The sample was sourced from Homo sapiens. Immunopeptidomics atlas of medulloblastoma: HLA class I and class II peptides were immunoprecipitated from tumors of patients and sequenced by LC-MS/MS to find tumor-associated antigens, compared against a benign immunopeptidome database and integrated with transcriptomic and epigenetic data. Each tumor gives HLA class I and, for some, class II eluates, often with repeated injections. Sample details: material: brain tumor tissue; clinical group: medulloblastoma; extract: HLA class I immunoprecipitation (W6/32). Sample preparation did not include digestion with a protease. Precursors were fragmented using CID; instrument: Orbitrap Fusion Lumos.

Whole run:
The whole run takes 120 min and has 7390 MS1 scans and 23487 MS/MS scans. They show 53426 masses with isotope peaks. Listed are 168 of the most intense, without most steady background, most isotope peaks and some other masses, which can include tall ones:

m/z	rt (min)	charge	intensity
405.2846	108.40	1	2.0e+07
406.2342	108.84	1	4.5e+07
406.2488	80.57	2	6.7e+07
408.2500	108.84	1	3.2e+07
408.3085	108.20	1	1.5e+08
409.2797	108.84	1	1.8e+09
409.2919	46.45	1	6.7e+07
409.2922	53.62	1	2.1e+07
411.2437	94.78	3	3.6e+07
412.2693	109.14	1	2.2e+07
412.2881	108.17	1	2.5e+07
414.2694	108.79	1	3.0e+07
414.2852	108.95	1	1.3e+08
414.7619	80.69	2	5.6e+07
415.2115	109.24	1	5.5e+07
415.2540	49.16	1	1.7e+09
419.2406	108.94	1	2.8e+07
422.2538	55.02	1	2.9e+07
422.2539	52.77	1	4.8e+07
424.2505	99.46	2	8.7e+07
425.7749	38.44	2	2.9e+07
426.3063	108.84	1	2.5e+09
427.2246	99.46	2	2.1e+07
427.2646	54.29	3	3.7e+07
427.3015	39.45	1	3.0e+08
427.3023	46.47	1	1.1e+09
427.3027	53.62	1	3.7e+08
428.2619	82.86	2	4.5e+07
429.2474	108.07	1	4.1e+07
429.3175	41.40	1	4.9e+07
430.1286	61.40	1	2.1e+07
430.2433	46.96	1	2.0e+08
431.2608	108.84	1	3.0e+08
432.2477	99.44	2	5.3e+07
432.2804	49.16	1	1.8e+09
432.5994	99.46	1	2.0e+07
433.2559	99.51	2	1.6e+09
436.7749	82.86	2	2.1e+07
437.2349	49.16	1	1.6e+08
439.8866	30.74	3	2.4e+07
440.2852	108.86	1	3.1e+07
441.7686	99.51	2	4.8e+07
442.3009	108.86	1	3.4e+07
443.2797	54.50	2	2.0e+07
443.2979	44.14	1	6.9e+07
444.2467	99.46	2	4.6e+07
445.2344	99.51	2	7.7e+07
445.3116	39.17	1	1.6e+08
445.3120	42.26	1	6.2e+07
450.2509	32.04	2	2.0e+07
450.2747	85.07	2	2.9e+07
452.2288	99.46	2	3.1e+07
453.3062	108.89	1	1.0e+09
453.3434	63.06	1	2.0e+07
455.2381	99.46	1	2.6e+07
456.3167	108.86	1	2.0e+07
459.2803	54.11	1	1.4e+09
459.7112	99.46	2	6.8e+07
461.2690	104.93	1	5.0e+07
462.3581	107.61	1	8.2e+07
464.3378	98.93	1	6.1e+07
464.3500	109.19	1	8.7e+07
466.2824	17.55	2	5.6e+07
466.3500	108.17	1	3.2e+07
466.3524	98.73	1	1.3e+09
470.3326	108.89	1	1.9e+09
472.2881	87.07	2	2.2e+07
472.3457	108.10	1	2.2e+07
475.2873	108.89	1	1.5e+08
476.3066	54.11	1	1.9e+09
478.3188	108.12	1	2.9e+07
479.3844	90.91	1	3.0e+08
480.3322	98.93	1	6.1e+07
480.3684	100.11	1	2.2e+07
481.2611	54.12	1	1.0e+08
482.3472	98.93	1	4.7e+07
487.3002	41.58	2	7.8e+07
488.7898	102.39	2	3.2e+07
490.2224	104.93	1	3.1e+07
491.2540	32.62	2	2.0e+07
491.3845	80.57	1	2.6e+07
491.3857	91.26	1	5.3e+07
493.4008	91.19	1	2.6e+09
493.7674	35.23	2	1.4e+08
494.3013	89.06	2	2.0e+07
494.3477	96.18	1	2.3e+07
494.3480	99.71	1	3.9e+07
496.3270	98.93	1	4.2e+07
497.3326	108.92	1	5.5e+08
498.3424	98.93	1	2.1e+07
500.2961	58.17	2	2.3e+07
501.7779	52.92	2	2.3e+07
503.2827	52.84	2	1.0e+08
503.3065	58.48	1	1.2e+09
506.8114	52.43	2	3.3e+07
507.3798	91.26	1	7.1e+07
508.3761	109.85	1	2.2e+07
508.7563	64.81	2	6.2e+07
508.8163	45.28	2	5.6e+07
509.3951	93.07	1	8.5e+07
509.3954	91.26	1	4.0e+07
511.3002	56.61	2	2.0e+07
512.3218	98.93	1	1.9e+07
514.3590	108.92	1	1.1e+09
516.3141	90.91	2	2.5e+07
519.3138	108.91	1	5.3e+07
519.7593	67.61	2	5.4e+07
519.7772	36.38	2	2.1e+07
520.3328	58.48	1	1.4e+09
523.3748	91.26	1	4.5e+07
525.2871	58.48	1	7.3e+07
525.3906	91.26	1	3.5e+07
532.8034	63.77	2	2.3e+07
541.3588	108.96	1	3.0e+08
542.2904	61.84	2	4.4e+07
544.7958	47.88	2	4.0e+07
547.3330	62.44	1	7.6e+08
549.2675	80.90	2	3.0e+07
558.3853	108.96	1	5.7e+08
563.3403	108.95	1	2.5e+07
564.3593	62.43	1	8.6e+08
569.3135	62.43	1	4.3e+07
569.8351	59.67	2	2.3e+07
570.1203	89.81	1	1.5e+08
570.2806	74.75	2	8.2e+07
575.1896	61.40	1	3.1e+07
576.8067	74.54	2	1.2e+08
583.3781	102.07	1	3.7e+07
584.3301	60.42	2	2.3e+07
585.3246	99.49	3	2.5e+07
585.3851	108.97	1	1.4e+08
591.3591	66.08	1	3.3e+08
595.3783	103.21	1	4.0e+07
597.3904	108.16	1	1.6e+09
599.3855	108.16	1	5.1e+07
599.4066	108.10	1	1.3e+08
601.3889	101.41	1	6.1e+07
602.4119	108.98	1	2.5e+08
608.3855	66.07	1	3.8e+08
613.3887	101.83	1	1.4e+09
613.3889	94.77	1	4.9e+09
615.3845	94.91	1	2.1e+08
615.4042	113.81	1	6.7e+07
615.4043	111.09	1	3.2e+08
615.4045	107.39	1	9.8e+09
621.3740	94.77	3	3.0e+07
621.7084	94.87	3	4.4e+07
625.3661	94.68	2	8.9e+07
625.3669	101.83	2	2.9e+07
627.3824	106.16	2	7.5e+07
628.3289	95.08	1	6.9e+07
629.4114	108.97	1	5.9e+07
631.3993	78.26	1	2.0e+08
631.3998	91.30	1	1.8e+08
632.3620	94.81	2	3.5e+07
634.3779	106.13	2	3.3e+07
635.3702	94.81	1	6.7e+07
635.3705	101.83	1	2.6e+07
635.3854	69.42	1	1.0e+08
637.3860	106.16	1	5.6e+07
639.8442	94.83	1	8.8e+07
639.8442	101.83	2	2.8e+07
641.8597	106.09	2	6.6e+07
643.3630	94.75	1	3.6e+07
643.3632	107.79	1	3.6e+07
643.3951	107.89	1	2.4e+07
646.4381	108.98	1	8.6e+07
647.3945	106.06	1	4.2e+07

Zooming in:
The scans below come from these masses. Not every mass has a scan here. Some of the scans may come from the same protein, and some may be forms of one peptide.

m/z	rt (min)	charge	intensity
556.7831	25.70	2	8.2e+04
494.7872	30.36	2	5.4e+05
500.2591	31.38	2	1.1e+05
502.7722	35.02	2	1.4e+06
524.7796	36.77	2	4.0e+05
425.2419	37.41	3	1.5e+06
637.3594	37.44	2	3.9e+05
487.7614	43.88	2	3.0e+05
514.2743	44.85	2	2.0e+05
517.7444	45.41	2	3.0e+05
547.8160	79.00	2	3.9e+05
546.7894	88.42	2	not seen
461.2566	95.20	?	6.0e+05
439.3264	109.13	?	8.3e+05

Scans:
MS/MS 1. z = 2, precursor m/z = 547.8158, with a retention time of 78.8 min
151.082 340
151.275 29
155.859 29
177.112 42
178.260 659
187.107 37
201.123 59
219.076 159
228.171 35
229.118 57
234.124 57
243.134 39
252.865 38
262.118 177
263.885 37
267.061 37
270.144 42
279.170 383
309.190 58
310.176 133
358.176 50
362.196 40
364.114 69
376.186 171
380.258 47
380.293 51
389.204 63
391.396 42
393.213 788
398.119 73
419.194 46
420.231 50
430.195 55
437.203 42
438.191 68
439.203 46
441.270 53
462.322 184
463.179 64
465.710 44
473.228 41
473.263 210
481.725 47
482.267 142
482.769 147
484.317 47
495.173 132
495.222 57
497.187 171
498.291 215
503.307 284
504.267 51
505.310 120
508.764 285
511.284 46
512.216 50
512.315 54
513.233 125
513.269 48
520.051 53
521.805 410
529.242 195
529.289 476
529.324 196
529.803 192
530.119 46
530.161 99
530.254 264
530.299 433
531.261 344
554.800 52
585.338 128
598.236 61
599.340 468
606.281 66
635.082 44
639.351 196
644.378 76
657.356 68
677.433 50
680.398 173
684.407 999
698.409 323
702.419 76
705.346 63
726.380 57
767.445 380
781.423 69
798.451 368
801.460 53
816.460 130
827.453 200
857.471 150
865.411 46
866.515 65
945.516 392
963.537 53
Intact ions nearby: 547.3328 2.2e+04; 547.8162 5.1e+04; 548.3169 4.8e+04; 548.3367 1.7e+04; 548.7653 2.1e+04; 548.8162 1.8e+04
Fragment matches:
279.170  y2 +FL
393.213  y3 +N
639.351  y5 +FV
767.445  y6 +K
866.515  y7 +V
229.118  b2 +EV
702.419  b6
816.460  b7 +N
963.537  b8 +F
482.267  b8++
376.186  y3-NH3
310.176  b3-H2O
585.338  b5-H2O
684.407  b6-H2O
798.451  b7-H2O
945.516  b8-H2O
473.263  b8-H2O++
201.123  a2
482.769  b8++ isotope
Interpretation: EVVKFVNFL
ID confidence: firm

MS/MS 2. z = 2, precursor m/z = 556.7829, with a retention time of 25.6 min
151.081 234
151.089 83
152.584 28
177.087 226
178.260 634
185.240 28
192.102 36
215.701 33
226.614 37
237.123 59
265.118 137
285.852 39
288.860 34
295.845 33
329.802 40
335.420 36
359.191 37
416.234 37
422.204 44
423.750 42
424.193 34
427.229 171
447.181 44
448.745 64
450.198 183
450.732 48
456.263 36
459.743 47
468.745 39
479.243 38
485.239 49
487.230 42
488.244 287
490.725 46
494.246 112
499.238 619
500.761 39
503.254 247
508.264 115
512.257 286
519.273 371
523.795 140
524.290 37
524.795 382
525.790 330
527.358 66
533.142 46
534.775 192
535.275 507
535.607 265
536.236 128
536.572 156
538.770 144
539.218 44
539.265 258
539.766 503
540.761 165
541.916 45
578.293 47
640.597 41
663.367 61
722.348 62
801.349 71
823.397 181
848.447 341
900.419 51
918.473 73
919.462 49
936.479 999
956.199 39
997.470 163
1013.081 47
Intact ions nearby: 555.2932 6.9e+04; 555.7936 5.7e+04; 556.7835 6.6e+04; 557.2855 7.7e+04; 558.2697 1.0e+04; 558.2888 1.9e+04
Fragment matches:
177.087  y2 +SA
535.275  y6
663.367  y7 +K
848.447  y9 +NA
265.118  b2 +YT
450.198  b4 +NA
578.293  b5 +K
722.348  b7 +GS
823.397  b8 +T
936.479  b9 +I
468.745  b9++
512.257  b10++ +S
359.191  y8-NH3++
918.473  b9-H2O
459.743  b9-H2O++
503.254  b10-H2O++
237.123  a2
422.204  a4
Interpretation: YTNAKGSTISA
ID confidence: firm

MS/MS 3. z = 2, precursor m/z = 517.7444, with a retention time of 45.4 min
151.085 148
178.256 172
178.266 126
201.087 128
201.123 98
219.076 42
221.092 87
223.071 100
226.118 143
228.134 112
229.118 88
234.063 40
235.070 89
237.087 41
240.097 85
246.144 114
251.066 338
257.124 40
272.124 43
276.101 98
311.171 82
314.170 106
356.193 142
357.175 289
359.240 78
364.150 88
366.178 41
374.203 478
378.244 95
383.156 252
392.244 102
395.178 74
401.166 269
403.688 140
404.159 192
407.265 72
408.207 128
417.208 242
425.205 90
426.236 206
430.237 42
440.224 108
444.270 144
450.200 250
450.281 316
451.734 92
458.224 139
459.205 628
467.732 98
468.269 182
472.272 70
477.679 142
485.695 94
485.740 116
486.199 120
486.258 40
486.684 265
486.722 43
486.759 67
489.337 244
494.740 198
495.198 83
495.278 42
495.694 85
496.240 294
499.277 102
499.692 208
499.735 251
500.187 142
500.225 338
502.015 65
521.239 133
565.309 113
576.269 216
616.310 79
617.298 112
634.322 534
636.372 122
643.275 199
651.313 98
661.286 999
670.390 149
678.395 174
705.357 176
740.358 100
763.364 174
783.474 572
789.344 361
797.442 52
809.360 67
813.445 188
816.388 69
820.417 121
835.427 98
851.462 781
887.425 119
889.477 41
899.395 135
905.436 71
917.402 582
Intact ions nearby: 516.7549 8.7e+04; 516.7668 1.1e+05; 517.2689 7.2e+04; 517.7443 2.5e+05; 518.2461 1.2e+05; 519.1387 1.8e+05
Fragment matches:
246.144  y2 +QV
374.203  y3 +Q
521.239  y4 +M(ox)
634.322  y5 +L
763.364  y6 +E
905.436  y8 +AA
201.087  b2 +EA
272.124  b3 +A
401.166  b4 +E
661.286  b6 +LM(ox)
789.344  b7 +Q
917.402  b8 +Q
228.134  y2-H2O
229.118  y2-NH3
356.193  y3-H2O
357.175  y3-NH3
617.298  y5-NH3
816.388  y7-H2O
887.425  y8-H2O
383.156  b4-H2O
496.240  b5-H2O
643.275  b6-H2O
899.395  b8-H2O
314.170  internal AEL
404.159  internal M(ox)QQ
Interpretation: EAAELM(ox)QQV
ID confidence: firm

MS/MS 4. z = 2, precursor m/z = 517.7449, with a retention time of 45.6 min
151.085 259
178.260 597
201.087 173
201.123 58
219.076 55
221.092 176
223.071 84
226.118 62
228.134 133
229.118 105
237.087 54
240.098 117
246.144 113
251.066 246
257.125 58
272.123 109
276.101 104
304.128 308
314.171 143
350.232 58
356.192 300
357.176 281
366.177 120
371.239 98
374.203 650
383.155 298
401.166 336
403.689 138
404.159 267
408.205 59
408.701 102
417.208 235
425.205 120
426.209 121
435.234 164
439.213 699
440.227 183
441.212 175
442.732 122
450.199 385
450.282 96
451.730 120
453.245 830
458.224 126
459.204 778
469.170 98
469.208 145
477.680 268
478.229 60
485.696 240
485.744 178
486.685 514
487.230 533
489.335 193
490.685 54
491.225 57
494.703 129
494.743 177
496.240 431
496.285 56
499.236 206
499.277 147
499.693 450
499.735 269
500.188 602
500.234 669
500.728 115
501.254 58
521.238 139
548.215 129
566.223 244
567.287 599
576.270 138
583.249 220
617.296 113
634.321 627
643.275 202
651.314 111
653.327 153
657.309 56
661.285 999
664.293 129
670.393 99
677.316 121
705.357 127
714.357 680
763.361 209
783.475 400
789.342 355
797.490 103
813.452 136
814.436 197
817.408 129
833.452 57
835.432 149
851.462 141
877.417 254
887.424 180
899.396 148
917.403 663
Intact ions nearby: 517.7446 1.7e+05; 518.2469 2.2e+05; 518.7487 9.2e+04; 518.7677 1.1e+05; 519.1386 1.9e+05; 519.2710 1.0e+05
The same precursor as scan 3 and at about the same time. The peaks in common include scan 3's b6, b7, b8, y2, y3, y4, y5 and y6.
Fragment matches:
246.144  y2 +QV
374.203  y3 +Q
521.238  y4 +M(ox)
634.321  y5 +L
763.361  y6 +E
201.087  b2 +EA
272.123  b3 +A
401.166  b4 +E
661.285  b6 +LM(ox)
789.342  b7 +Q
917.403  b8 +Q
228.134  y2-H2O
229.118  y2-NH3
357.176  y3-NH3
617.296  y5-NH3
887.424  y8-H2O
383.155  b4-H2O
496.240  b5-H2O
643.275  b6-H2O
899.396  b8-H2O
485.744  precursor-CH4SO++
314.171  internal AEL
404.159  internal M(ox)QQ
Interpretation: EAAELM(ox)QQV
ID confidence: firm
Probably mixed in: GTYFNPHTV [z=2] - y3 356.192, y4 453.245, b4 469.208, y5 567.287, b5 583.249, y6 714.357, y7 877.417

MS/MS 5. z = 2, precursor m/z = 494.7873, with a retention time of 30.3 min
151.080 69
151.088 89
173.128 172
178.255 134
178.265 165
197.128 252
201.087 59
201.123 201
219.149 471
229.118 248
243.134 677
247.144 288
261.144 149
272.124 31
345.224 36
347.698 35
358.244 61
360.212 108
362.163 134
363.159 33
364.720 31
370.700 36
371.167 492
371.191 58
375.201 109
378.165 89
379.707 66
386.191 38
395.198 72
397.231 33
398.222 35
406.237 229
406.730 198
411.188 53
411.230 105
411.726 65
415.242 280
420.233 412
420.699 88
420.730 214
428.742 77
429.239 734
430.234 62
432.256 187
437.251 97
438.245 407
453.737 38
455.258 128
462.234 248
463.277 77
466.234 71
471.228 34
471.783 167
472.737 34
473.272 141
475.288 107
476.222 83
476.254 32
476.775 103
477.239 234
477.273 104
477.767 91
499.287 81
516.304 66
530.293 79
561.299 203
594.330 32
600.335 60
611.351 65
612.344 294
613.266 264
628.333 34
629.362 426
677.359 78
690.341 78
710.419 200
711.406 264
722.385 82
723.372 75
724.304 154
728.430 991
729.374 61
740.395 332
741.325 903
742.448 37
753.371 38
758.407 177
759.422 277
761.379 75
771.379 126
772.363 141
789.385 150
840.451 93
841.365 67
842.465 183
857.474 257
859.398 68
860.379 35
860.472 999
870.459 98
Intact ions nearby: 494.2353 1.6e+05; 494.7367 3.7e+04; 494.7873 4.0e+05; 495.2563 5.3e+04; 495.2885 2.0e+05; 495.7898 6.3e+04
Fragment matches:
261.144  y2 +EI
360.212  y3 +V
516.304  y5 +GV
759.422  y7 +KD
860.472  y8 +T
358.244  b3 +KTK
473.272  b4 +D
530.293  b5 +G
629.362  b6 +V
728.430  b7 +V
364.720  b7++
857.474  b8 +E
429.239  b8++
243.134  y2-H2O
842.465  y8-H2O
455.258  b4-H2O
611.351  b6-H2O
710.419  b7-H2O
711.406  b7-NH3
840.451  b8-NH3
420.233  b8-H2O++
420.730  b8-NH3++
201.123  internal VE-CO
229.118  internal VE
272.124  internal DGV
371.191  internal DGVV
Interpretation: KTKDGVVEI
ID confidence: firm

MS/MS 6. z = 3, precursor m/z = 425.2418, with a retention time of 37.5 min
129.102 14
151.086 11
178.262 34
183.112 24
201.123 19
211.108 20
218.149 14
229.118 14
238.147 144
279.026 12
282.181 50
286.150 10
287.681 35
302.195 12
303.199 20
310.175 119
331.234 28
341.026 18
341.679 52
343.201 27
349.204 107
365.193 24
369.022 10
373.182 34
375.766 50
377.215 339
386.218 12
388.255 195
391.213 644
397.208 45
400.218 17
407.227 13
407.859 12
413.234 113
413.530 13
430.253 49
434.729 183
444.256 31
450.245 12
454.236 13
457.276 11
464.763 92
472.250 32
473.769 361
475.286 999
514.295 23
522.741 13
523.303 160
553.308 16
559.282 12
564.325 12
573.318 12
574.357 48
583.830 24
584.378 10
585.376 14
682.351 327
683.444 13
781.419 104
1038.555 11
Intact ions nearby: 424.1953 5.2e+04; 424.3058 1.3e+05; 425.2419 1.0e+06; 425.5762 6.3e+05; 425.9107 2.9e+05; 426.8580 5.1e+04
Fragment matches:
218.149  y2 +KA
331.234  y3 +I
388.255  y4 +G
475.286  y5 +S
238.147  y5++
574.357  y6 +V
287.681  y6++
430.253  y8++ +RE
473.769  y9++ +S
523.303  y10++ +V
349.204  y10+++
229.118  b2 +EV
400.218  b7++
457.276  y5-H2O
343.201  y7-H2O++
464.763  y9-H2O++
514.295  y10-H2O++
564.325  y11-NH3++
211.108  b2-H2O
310.175  b3-H2O
397.208  b4-H2O
553.308  b5-H2O
682.351  b6-H2O
341.679  b6-H2O++
781.419  b7-H2O
391.213  b7-H2O++
434.729  b8-H2O++
1038.555  b10-H2O
583.830  b11-H2O++
201.123  a2
286.150  internal RE
373.182  internal SRE
472.250  internal VSRE
Interpretation: EVVSREVSGIKA
ID confidence: firm

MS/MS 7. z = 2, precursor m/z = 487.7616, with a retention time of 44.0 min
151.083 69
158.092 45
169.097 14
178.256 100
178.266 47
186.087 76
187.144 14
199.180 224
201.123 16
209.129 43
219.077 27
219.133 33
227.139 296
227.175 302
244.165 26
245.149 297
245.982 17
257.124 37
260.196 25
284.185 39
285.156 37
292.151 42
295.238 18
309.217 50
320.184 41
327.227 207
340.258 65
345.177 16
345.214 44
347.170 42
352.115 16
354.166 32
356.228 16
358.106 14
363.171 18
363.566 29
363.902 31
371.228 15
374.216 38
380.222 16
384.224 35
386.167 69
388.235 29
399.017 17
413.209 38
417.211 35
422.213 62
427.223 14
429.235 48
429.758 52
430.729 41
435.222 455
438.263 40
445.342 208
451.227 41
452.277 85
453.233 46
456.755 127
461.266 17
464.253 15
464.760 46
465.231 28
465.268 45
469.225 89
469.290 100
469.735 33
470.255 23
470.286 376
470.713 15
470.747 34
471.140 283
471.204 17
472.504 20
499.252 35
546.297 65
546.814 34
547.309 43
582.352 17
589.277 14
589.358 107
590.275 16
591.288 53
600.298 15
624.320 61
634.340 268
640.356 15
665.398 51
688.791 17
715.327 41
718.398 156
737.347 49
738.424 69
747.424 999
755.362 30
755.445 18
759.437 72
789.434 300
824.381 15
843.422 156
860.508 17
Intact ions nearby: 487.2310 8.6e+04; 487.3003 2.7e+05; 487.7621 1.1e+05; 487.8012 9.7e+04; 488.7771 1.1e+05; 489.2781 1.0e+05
Fragment matches:
260.196  y2 +KL
589.358  y5 +ITD
718.398  y6 +E
789.434  y7 +A
186.087  b2 +NA
257.124  b3 +A
386.167  b4 +E
499.252  b5 +I
600.298  b6 +T
715.327  b7 +D
843.422  b8 +K
422.213  b8++
413.209  b8-H2O++
158.092  a2
Interpretation: NAAEITDKL
ID confidence: good

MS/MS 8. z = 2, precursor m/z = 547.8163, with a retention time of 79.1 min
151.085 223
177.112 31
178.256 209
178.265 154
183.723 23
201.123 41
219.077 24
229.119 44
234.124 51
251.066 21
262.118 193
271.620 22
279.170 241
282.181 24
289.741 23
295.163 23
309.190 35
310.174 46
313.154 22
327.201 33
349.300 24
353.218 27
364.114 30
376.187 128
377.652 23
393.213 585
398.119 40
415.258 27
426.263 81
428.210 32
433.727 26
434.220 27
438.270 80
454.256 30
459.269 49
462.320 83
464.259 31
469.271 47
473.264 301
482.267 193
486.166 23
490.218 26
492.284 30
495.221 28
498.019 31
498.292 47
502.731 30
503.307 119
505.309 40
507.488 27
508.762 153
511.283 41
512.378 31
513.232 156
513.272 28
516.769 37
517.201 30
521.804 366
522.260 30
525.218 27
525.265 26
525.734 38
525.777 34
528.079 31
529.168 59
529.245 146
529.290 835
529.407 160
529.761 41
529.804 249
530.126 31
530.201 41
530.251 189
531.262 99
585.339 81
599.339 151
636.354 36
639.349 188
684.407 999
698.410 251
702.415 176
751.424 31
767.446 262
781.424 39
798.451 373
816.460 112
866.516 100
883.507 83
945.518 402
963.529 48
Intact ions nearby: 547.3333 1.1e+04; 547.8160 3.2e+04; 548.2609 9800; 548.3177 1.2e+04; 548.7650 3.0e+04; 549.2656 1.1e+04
The same precursor as scan 1 and at about the same time. The peaks in common include scan 1's b7, b8, b8++, y2, y3, y5, y6 and y7.
Fragment matches:
279.170  y2 +FL
393.213  y3 +N
492.284  y4 +V
639.349  y5 +F
767.446  y6 +K
866.516  y7 +V
229.119  b2 +EV
702.415  b6
816.460  b7 +N
963.529  b8 +F
482.267  b8++
376.187  y3-NH3
310.174  b3-H2O
438.270  b4-H2O
585.339  b5-H2O
684.407  b6-H2O
798.451  b7-H2O
945.518  b8-H2O
473.264  b8-H2O++
201.123  a2
234.124  internal NF-CO
262.118  internal NF
Interpretation: EVVKFVNFL
ID confidence: firm

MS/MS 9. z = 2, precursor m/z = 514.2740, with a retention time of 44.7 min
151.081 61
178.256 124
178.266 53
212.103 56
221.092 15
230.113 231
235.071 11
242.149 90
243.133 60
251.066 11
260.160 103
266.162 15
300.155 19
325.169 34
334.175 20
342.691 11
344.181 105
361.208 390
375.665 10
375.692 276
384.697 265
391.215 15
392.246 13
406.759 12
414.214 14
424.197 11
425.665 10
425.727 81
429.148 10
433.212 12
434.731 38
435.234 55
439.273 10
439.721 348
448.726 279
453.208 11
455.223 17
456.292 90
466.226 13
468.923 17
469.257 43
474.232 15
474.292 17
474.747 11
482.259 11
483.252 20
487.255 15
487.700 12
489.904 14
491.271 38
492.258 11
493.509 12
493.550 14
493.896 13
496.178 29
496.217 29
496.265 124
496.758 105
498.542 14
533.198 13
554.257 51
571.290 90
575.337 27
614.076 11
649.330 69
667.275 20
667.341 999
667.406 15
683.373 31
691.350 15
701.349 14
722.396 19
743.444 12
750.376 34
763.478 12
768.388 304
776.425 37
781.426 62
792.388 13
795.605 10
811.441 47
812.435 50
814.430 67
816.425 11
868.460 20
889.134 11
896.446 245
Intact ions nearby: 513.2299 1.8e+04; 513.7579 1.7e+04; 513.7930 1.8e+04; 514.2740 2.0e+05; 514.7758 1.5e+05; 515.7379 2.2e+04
Fragment matches:
260.160  y2 +QL
361.208  y3 +T
474.292  y4 +I
575.337  y5 +T
453.208  b4
554.257  b5 +T
667.341  b6 +I
334.175  b6++
768.388  b7 +T
384.697  b7++
896.446  b8 +Q
448.726  b8++
242.149  y2-H2O
243.133  y2-NH3
344.181  y3-NH3
649.330  b6-H2O
325.169  b6-H2O++
750.376  b7-H2O
375.692  b7-H2O++
439.721  b8-H2O++
212.103  internal TQ-H2O
230.113  internal TQ
Interpretation: HVSETITQL
ID confidence: firm

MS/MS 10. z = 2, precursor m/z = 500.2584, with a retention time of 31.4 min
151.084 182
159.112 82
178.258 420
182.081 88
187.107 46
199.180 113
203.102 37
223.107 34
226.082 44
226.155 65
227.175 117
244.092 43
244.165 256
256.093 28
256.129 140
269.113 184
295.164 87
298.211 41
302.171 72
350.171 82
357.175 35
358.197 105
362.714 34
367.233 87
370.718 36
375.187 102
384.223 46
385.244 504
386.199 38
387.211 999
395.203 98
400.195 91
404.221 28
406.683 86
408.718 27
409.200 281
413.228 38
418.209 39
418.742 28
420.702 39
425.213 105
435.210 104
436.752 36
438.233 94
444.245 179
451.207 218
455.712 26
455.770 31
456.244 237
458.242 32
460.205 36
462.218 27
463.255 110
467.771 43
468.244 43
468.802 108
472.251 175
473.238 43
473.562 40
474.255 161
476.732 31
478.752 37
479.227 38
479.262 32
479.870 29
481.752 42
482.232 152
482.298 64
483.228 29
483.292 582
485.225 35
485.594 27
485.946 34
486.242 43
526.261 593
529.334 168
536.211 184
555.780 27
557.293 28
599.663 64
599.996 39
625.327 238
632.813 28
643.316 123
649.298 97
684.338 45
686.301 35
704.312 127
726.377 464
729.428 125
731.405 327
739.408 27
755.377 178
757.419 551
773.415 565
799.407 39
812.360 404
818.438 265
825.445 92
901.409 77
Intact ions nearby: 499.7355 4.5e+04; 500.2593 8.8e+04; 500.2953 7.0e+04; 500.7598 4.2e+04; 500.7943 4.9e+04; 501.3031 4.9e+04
Fragment matches:
182.081  y1 +Y
269.113  y2 +S
425.213  y3 +R
526.261  y4 +T
625.327  y5 +V
726.377  y6 +T
825.445  y7 +V
413.228  y7++
375.187  b4
474.255  b5 +V
731.405  b7 +TR
818.438  b8 +S
404.221  y7-H2O++
256.129  b3-H2O
357.175  b4-H2O
456.244  b5-H2O
557.293  b6-H2O
302.171  internal TVT
Interpretation: SSVTVTRSY
ID confidence: firm

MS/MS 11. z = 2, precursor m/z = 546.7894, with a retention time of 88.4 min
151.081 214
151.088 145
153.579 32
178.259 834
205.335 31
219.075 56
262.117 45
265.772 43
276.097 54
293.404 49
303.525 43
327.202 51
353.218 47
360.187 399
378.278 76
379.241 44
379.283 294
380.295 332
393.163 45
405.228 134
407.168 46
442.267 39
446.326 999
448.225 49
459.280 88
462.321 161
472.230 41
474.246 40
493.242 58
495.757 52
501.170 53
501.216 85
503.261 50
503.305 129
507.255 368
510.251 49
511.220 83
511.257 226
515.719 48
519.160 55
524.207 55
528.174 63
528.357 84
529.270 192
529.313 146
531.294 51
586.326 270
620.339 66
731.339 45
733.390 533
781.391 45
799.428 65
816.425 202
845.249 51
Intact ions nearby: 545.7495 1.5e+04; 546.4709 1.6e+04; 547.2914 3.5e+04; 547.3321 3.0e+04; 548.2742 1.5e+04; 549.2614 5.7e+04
Fragment matches: none
Interpretation: not identified

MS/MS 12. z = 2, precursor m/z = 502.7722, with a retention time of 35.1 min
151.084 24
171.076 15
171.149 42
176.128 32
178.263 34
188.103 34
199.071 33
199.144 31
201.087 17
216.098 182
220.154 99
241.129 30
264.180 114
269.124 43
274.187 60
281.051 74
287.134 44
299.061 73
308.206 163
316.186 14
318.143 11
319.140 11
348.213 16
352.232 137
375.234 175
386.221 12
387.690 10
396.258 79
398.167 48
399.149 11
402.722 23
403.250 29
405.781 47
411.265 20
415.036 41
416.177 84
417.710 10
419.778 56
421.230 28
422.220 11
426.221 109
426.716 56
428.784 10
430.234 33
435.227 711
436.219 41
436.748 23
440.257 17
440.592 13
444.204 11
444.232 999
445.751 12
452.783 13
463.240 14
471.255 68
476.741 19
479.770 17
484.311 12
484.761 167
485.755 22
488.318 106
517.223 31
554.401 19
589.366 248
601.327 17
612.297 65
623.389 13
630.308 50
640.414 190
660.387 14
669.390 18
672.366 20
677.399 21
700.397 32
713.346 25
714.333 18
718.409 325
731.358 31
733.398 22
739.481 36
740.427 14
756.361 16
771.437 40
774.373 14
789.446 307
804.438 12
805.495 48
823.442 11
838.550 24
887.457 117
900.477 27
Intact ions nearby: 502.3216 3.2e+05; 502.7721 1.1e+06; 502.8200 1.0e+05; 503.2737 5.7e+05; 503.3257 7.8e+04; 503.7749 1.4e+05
Fragment matches:
274.187  y2 +RV
375.234  y3 +T
488.318  y4 +I
589.366  y5 +T
718.409  y6 +E
789.446  y7 +A
445.751  y8++ +T
216.098  b2 +NT
287.134  b3 +A
416.177  b4 +E
517.223  b5 +T
630.308  b6 +I
731.358  b7 +T
887.457  b8 +R
444.232  b8++
700.397  y6-H2O
771.437  y7-H2O
386.221  y7-H2O++
436.748  y8-H2O++
199.071  b2-NH3
269.124  b3-H2O
398.167  b4-H2O
399.149  b4-NH3
612.297  b6-H2O
713.346  b7-H2O
714.333  b7-NH3
435.227  b8-H2O++
188.103  a2
201.087  internal AE
316.186  internal TIT
Interpretation: NTAETITRV
ID confidence: firm

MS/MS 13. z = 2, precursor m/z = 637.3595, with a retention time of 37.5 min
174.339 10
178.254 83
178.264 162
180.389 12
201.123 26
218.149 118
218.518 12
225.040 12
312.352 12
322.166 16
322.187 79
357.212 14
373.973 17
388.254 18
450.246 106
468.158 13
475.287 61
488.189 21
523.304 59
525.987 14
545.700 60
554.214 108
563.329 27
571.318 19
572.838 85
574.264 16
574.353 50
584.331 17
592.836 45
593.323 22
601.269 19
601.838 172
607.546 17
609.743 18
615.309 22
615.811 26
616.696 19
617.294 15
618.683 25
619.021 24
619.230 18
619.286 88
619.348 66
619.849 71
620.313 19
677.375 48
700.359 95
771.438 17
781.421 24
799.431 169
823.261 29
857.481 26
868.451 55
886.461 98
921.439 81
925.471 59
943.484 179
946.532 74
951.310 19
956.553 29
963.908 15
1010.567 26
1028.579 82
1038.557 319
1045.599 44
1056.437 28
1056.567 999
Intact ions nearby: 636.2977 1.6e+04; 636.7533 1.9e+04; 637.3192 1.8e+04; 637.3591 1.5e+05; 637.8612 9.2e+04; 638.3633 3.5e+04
Same neutral mass as scan 6, at another charge and at about the same time. Shared peaks include scan 6's y2, y4, y5, y6 and y10++.
Fragment matches:
218.149  y2 +KA
388.254  y4 +GI
475.287  y5 +S
574.353  y6 +V
946.532  y9 +SRE
1045.599  y10 +V
523.304  y10++
572.838  y11++ +V
571.318  b5
700.359  b6 +E
799.431  b7 +V
886.461  b8 +S
943.484  b9 +G
1056.567  b10 +I
592.836  b11++ +K
1028.579  y10-NH3
781.421  b7-H2O
868.451  b8-H2O
925.471  b9-H2O
1038.557  b10-H2O
201.123  a2
771.438  a7
357.212  internal VSGI
Interpretation: EVVSREVSGIKA
ID confidence: firm

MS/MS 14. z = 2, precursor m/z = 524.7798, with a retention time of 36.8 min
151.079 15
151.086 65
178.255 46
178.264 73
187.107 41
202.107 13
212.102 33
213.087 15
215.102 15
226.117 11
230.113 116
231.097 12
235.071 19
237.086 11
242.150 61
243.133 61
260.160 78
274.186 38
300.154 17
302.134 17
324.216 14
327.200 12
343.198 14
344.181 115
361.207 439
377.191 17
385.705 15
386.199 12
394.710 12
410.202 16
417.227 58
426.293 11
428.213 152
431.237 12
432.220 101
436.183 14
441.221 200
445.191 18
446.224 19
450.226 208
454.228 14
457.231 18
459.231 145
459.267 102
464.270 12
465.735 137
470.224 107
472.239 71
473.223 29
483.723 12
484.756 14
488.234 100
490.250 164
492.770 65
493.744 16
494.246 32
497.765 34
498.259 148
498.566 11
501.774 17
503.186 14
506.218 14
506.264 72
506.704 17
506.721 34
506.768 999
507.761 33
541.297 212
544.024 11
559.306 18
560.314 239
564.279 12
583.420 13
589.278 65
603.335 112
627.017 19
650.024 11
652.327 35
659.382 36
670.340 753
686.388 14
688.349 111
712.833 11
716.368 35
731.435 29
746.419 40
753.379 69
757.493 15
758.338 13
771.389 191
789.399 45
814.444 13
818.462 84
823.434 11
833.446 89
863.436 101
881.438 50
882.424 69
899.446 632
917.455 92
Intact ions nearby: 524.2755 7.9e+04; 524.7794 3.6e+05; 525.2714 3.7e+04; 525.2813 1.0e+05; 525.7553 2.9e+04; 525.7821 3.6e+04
Fragment matches:
260.160  y2 +QI
361.207  y3 +T
490.250  y4 +E
603.335  y5 +I
731.435  y6 +K
818.462  y7 +S
231.097  b2 +ET
446.224  b4 +SK
559.306  b5 +I
688.349  b6 +E
789.399  b7 +T
917.455  b8 +Q
459.231  b8++
242.150  y2-H2O
243.133  y2-NH3
343.198  y3-H2O
344.181  y3-NH3
472.239  y4-H2O
473.223  y4-NH3
213.087  b2-H2O
428.213  b4-H2O
215.102  b4-NH3++
541.297  b5-H2O
670.340  b6-H2O
771.389  b7-H2O
386.199  b7-H2O++
899.446  b8-H2O
450.226  b8-H2O++
212.102  internal TQ-H2O
230.113  internal TQ
Interpretation: ETSKIETQI
ID confidence: firm

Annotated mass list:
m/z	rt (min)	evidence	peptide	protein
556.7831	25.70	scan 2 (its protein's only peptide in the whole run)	YTNAKGSTISA	MAX (rests on one peptide)
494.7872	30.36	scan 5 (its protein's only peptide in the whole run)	KTKDGVVEI	HSPB1 (rests on one peptide)
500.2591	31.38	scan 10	SSVTVTRSY	LMNA
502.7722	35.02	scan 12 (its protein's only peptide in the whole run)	NTAETITRV	ZBED1 (rests on one peptide)
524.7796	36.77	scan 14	ETSKIETQI	KIF20B
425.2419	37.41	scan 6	EVVSREVSGIKA	LMNA
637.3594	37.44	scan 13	EVVSREVSGIKA	LMNA
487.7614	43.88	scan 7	NAAEITDKL	ARF3 (or a close relative)
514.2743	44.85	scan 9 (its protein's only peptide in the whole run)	HVSETITQL	SKP2 (rests on one peptide)
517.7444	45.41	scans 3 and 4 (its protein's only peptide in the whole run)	EAAELM(ox)QQV	MAPRE1 (rests on one peptide)
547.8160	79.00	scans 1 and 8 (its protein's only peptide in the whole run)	EVVKFVNFL	TRAF3IP2 (rests on one peptide)
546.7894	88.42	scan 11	unassigned	-
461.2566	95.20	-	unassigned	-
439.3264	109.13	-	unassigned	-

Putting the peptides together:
- Scans 6, 10 and 13: 2 peptides of Prelamin-A/C (LMNA, P02545). These scans cover residues 68-79 and 618-626 of its 664 residues.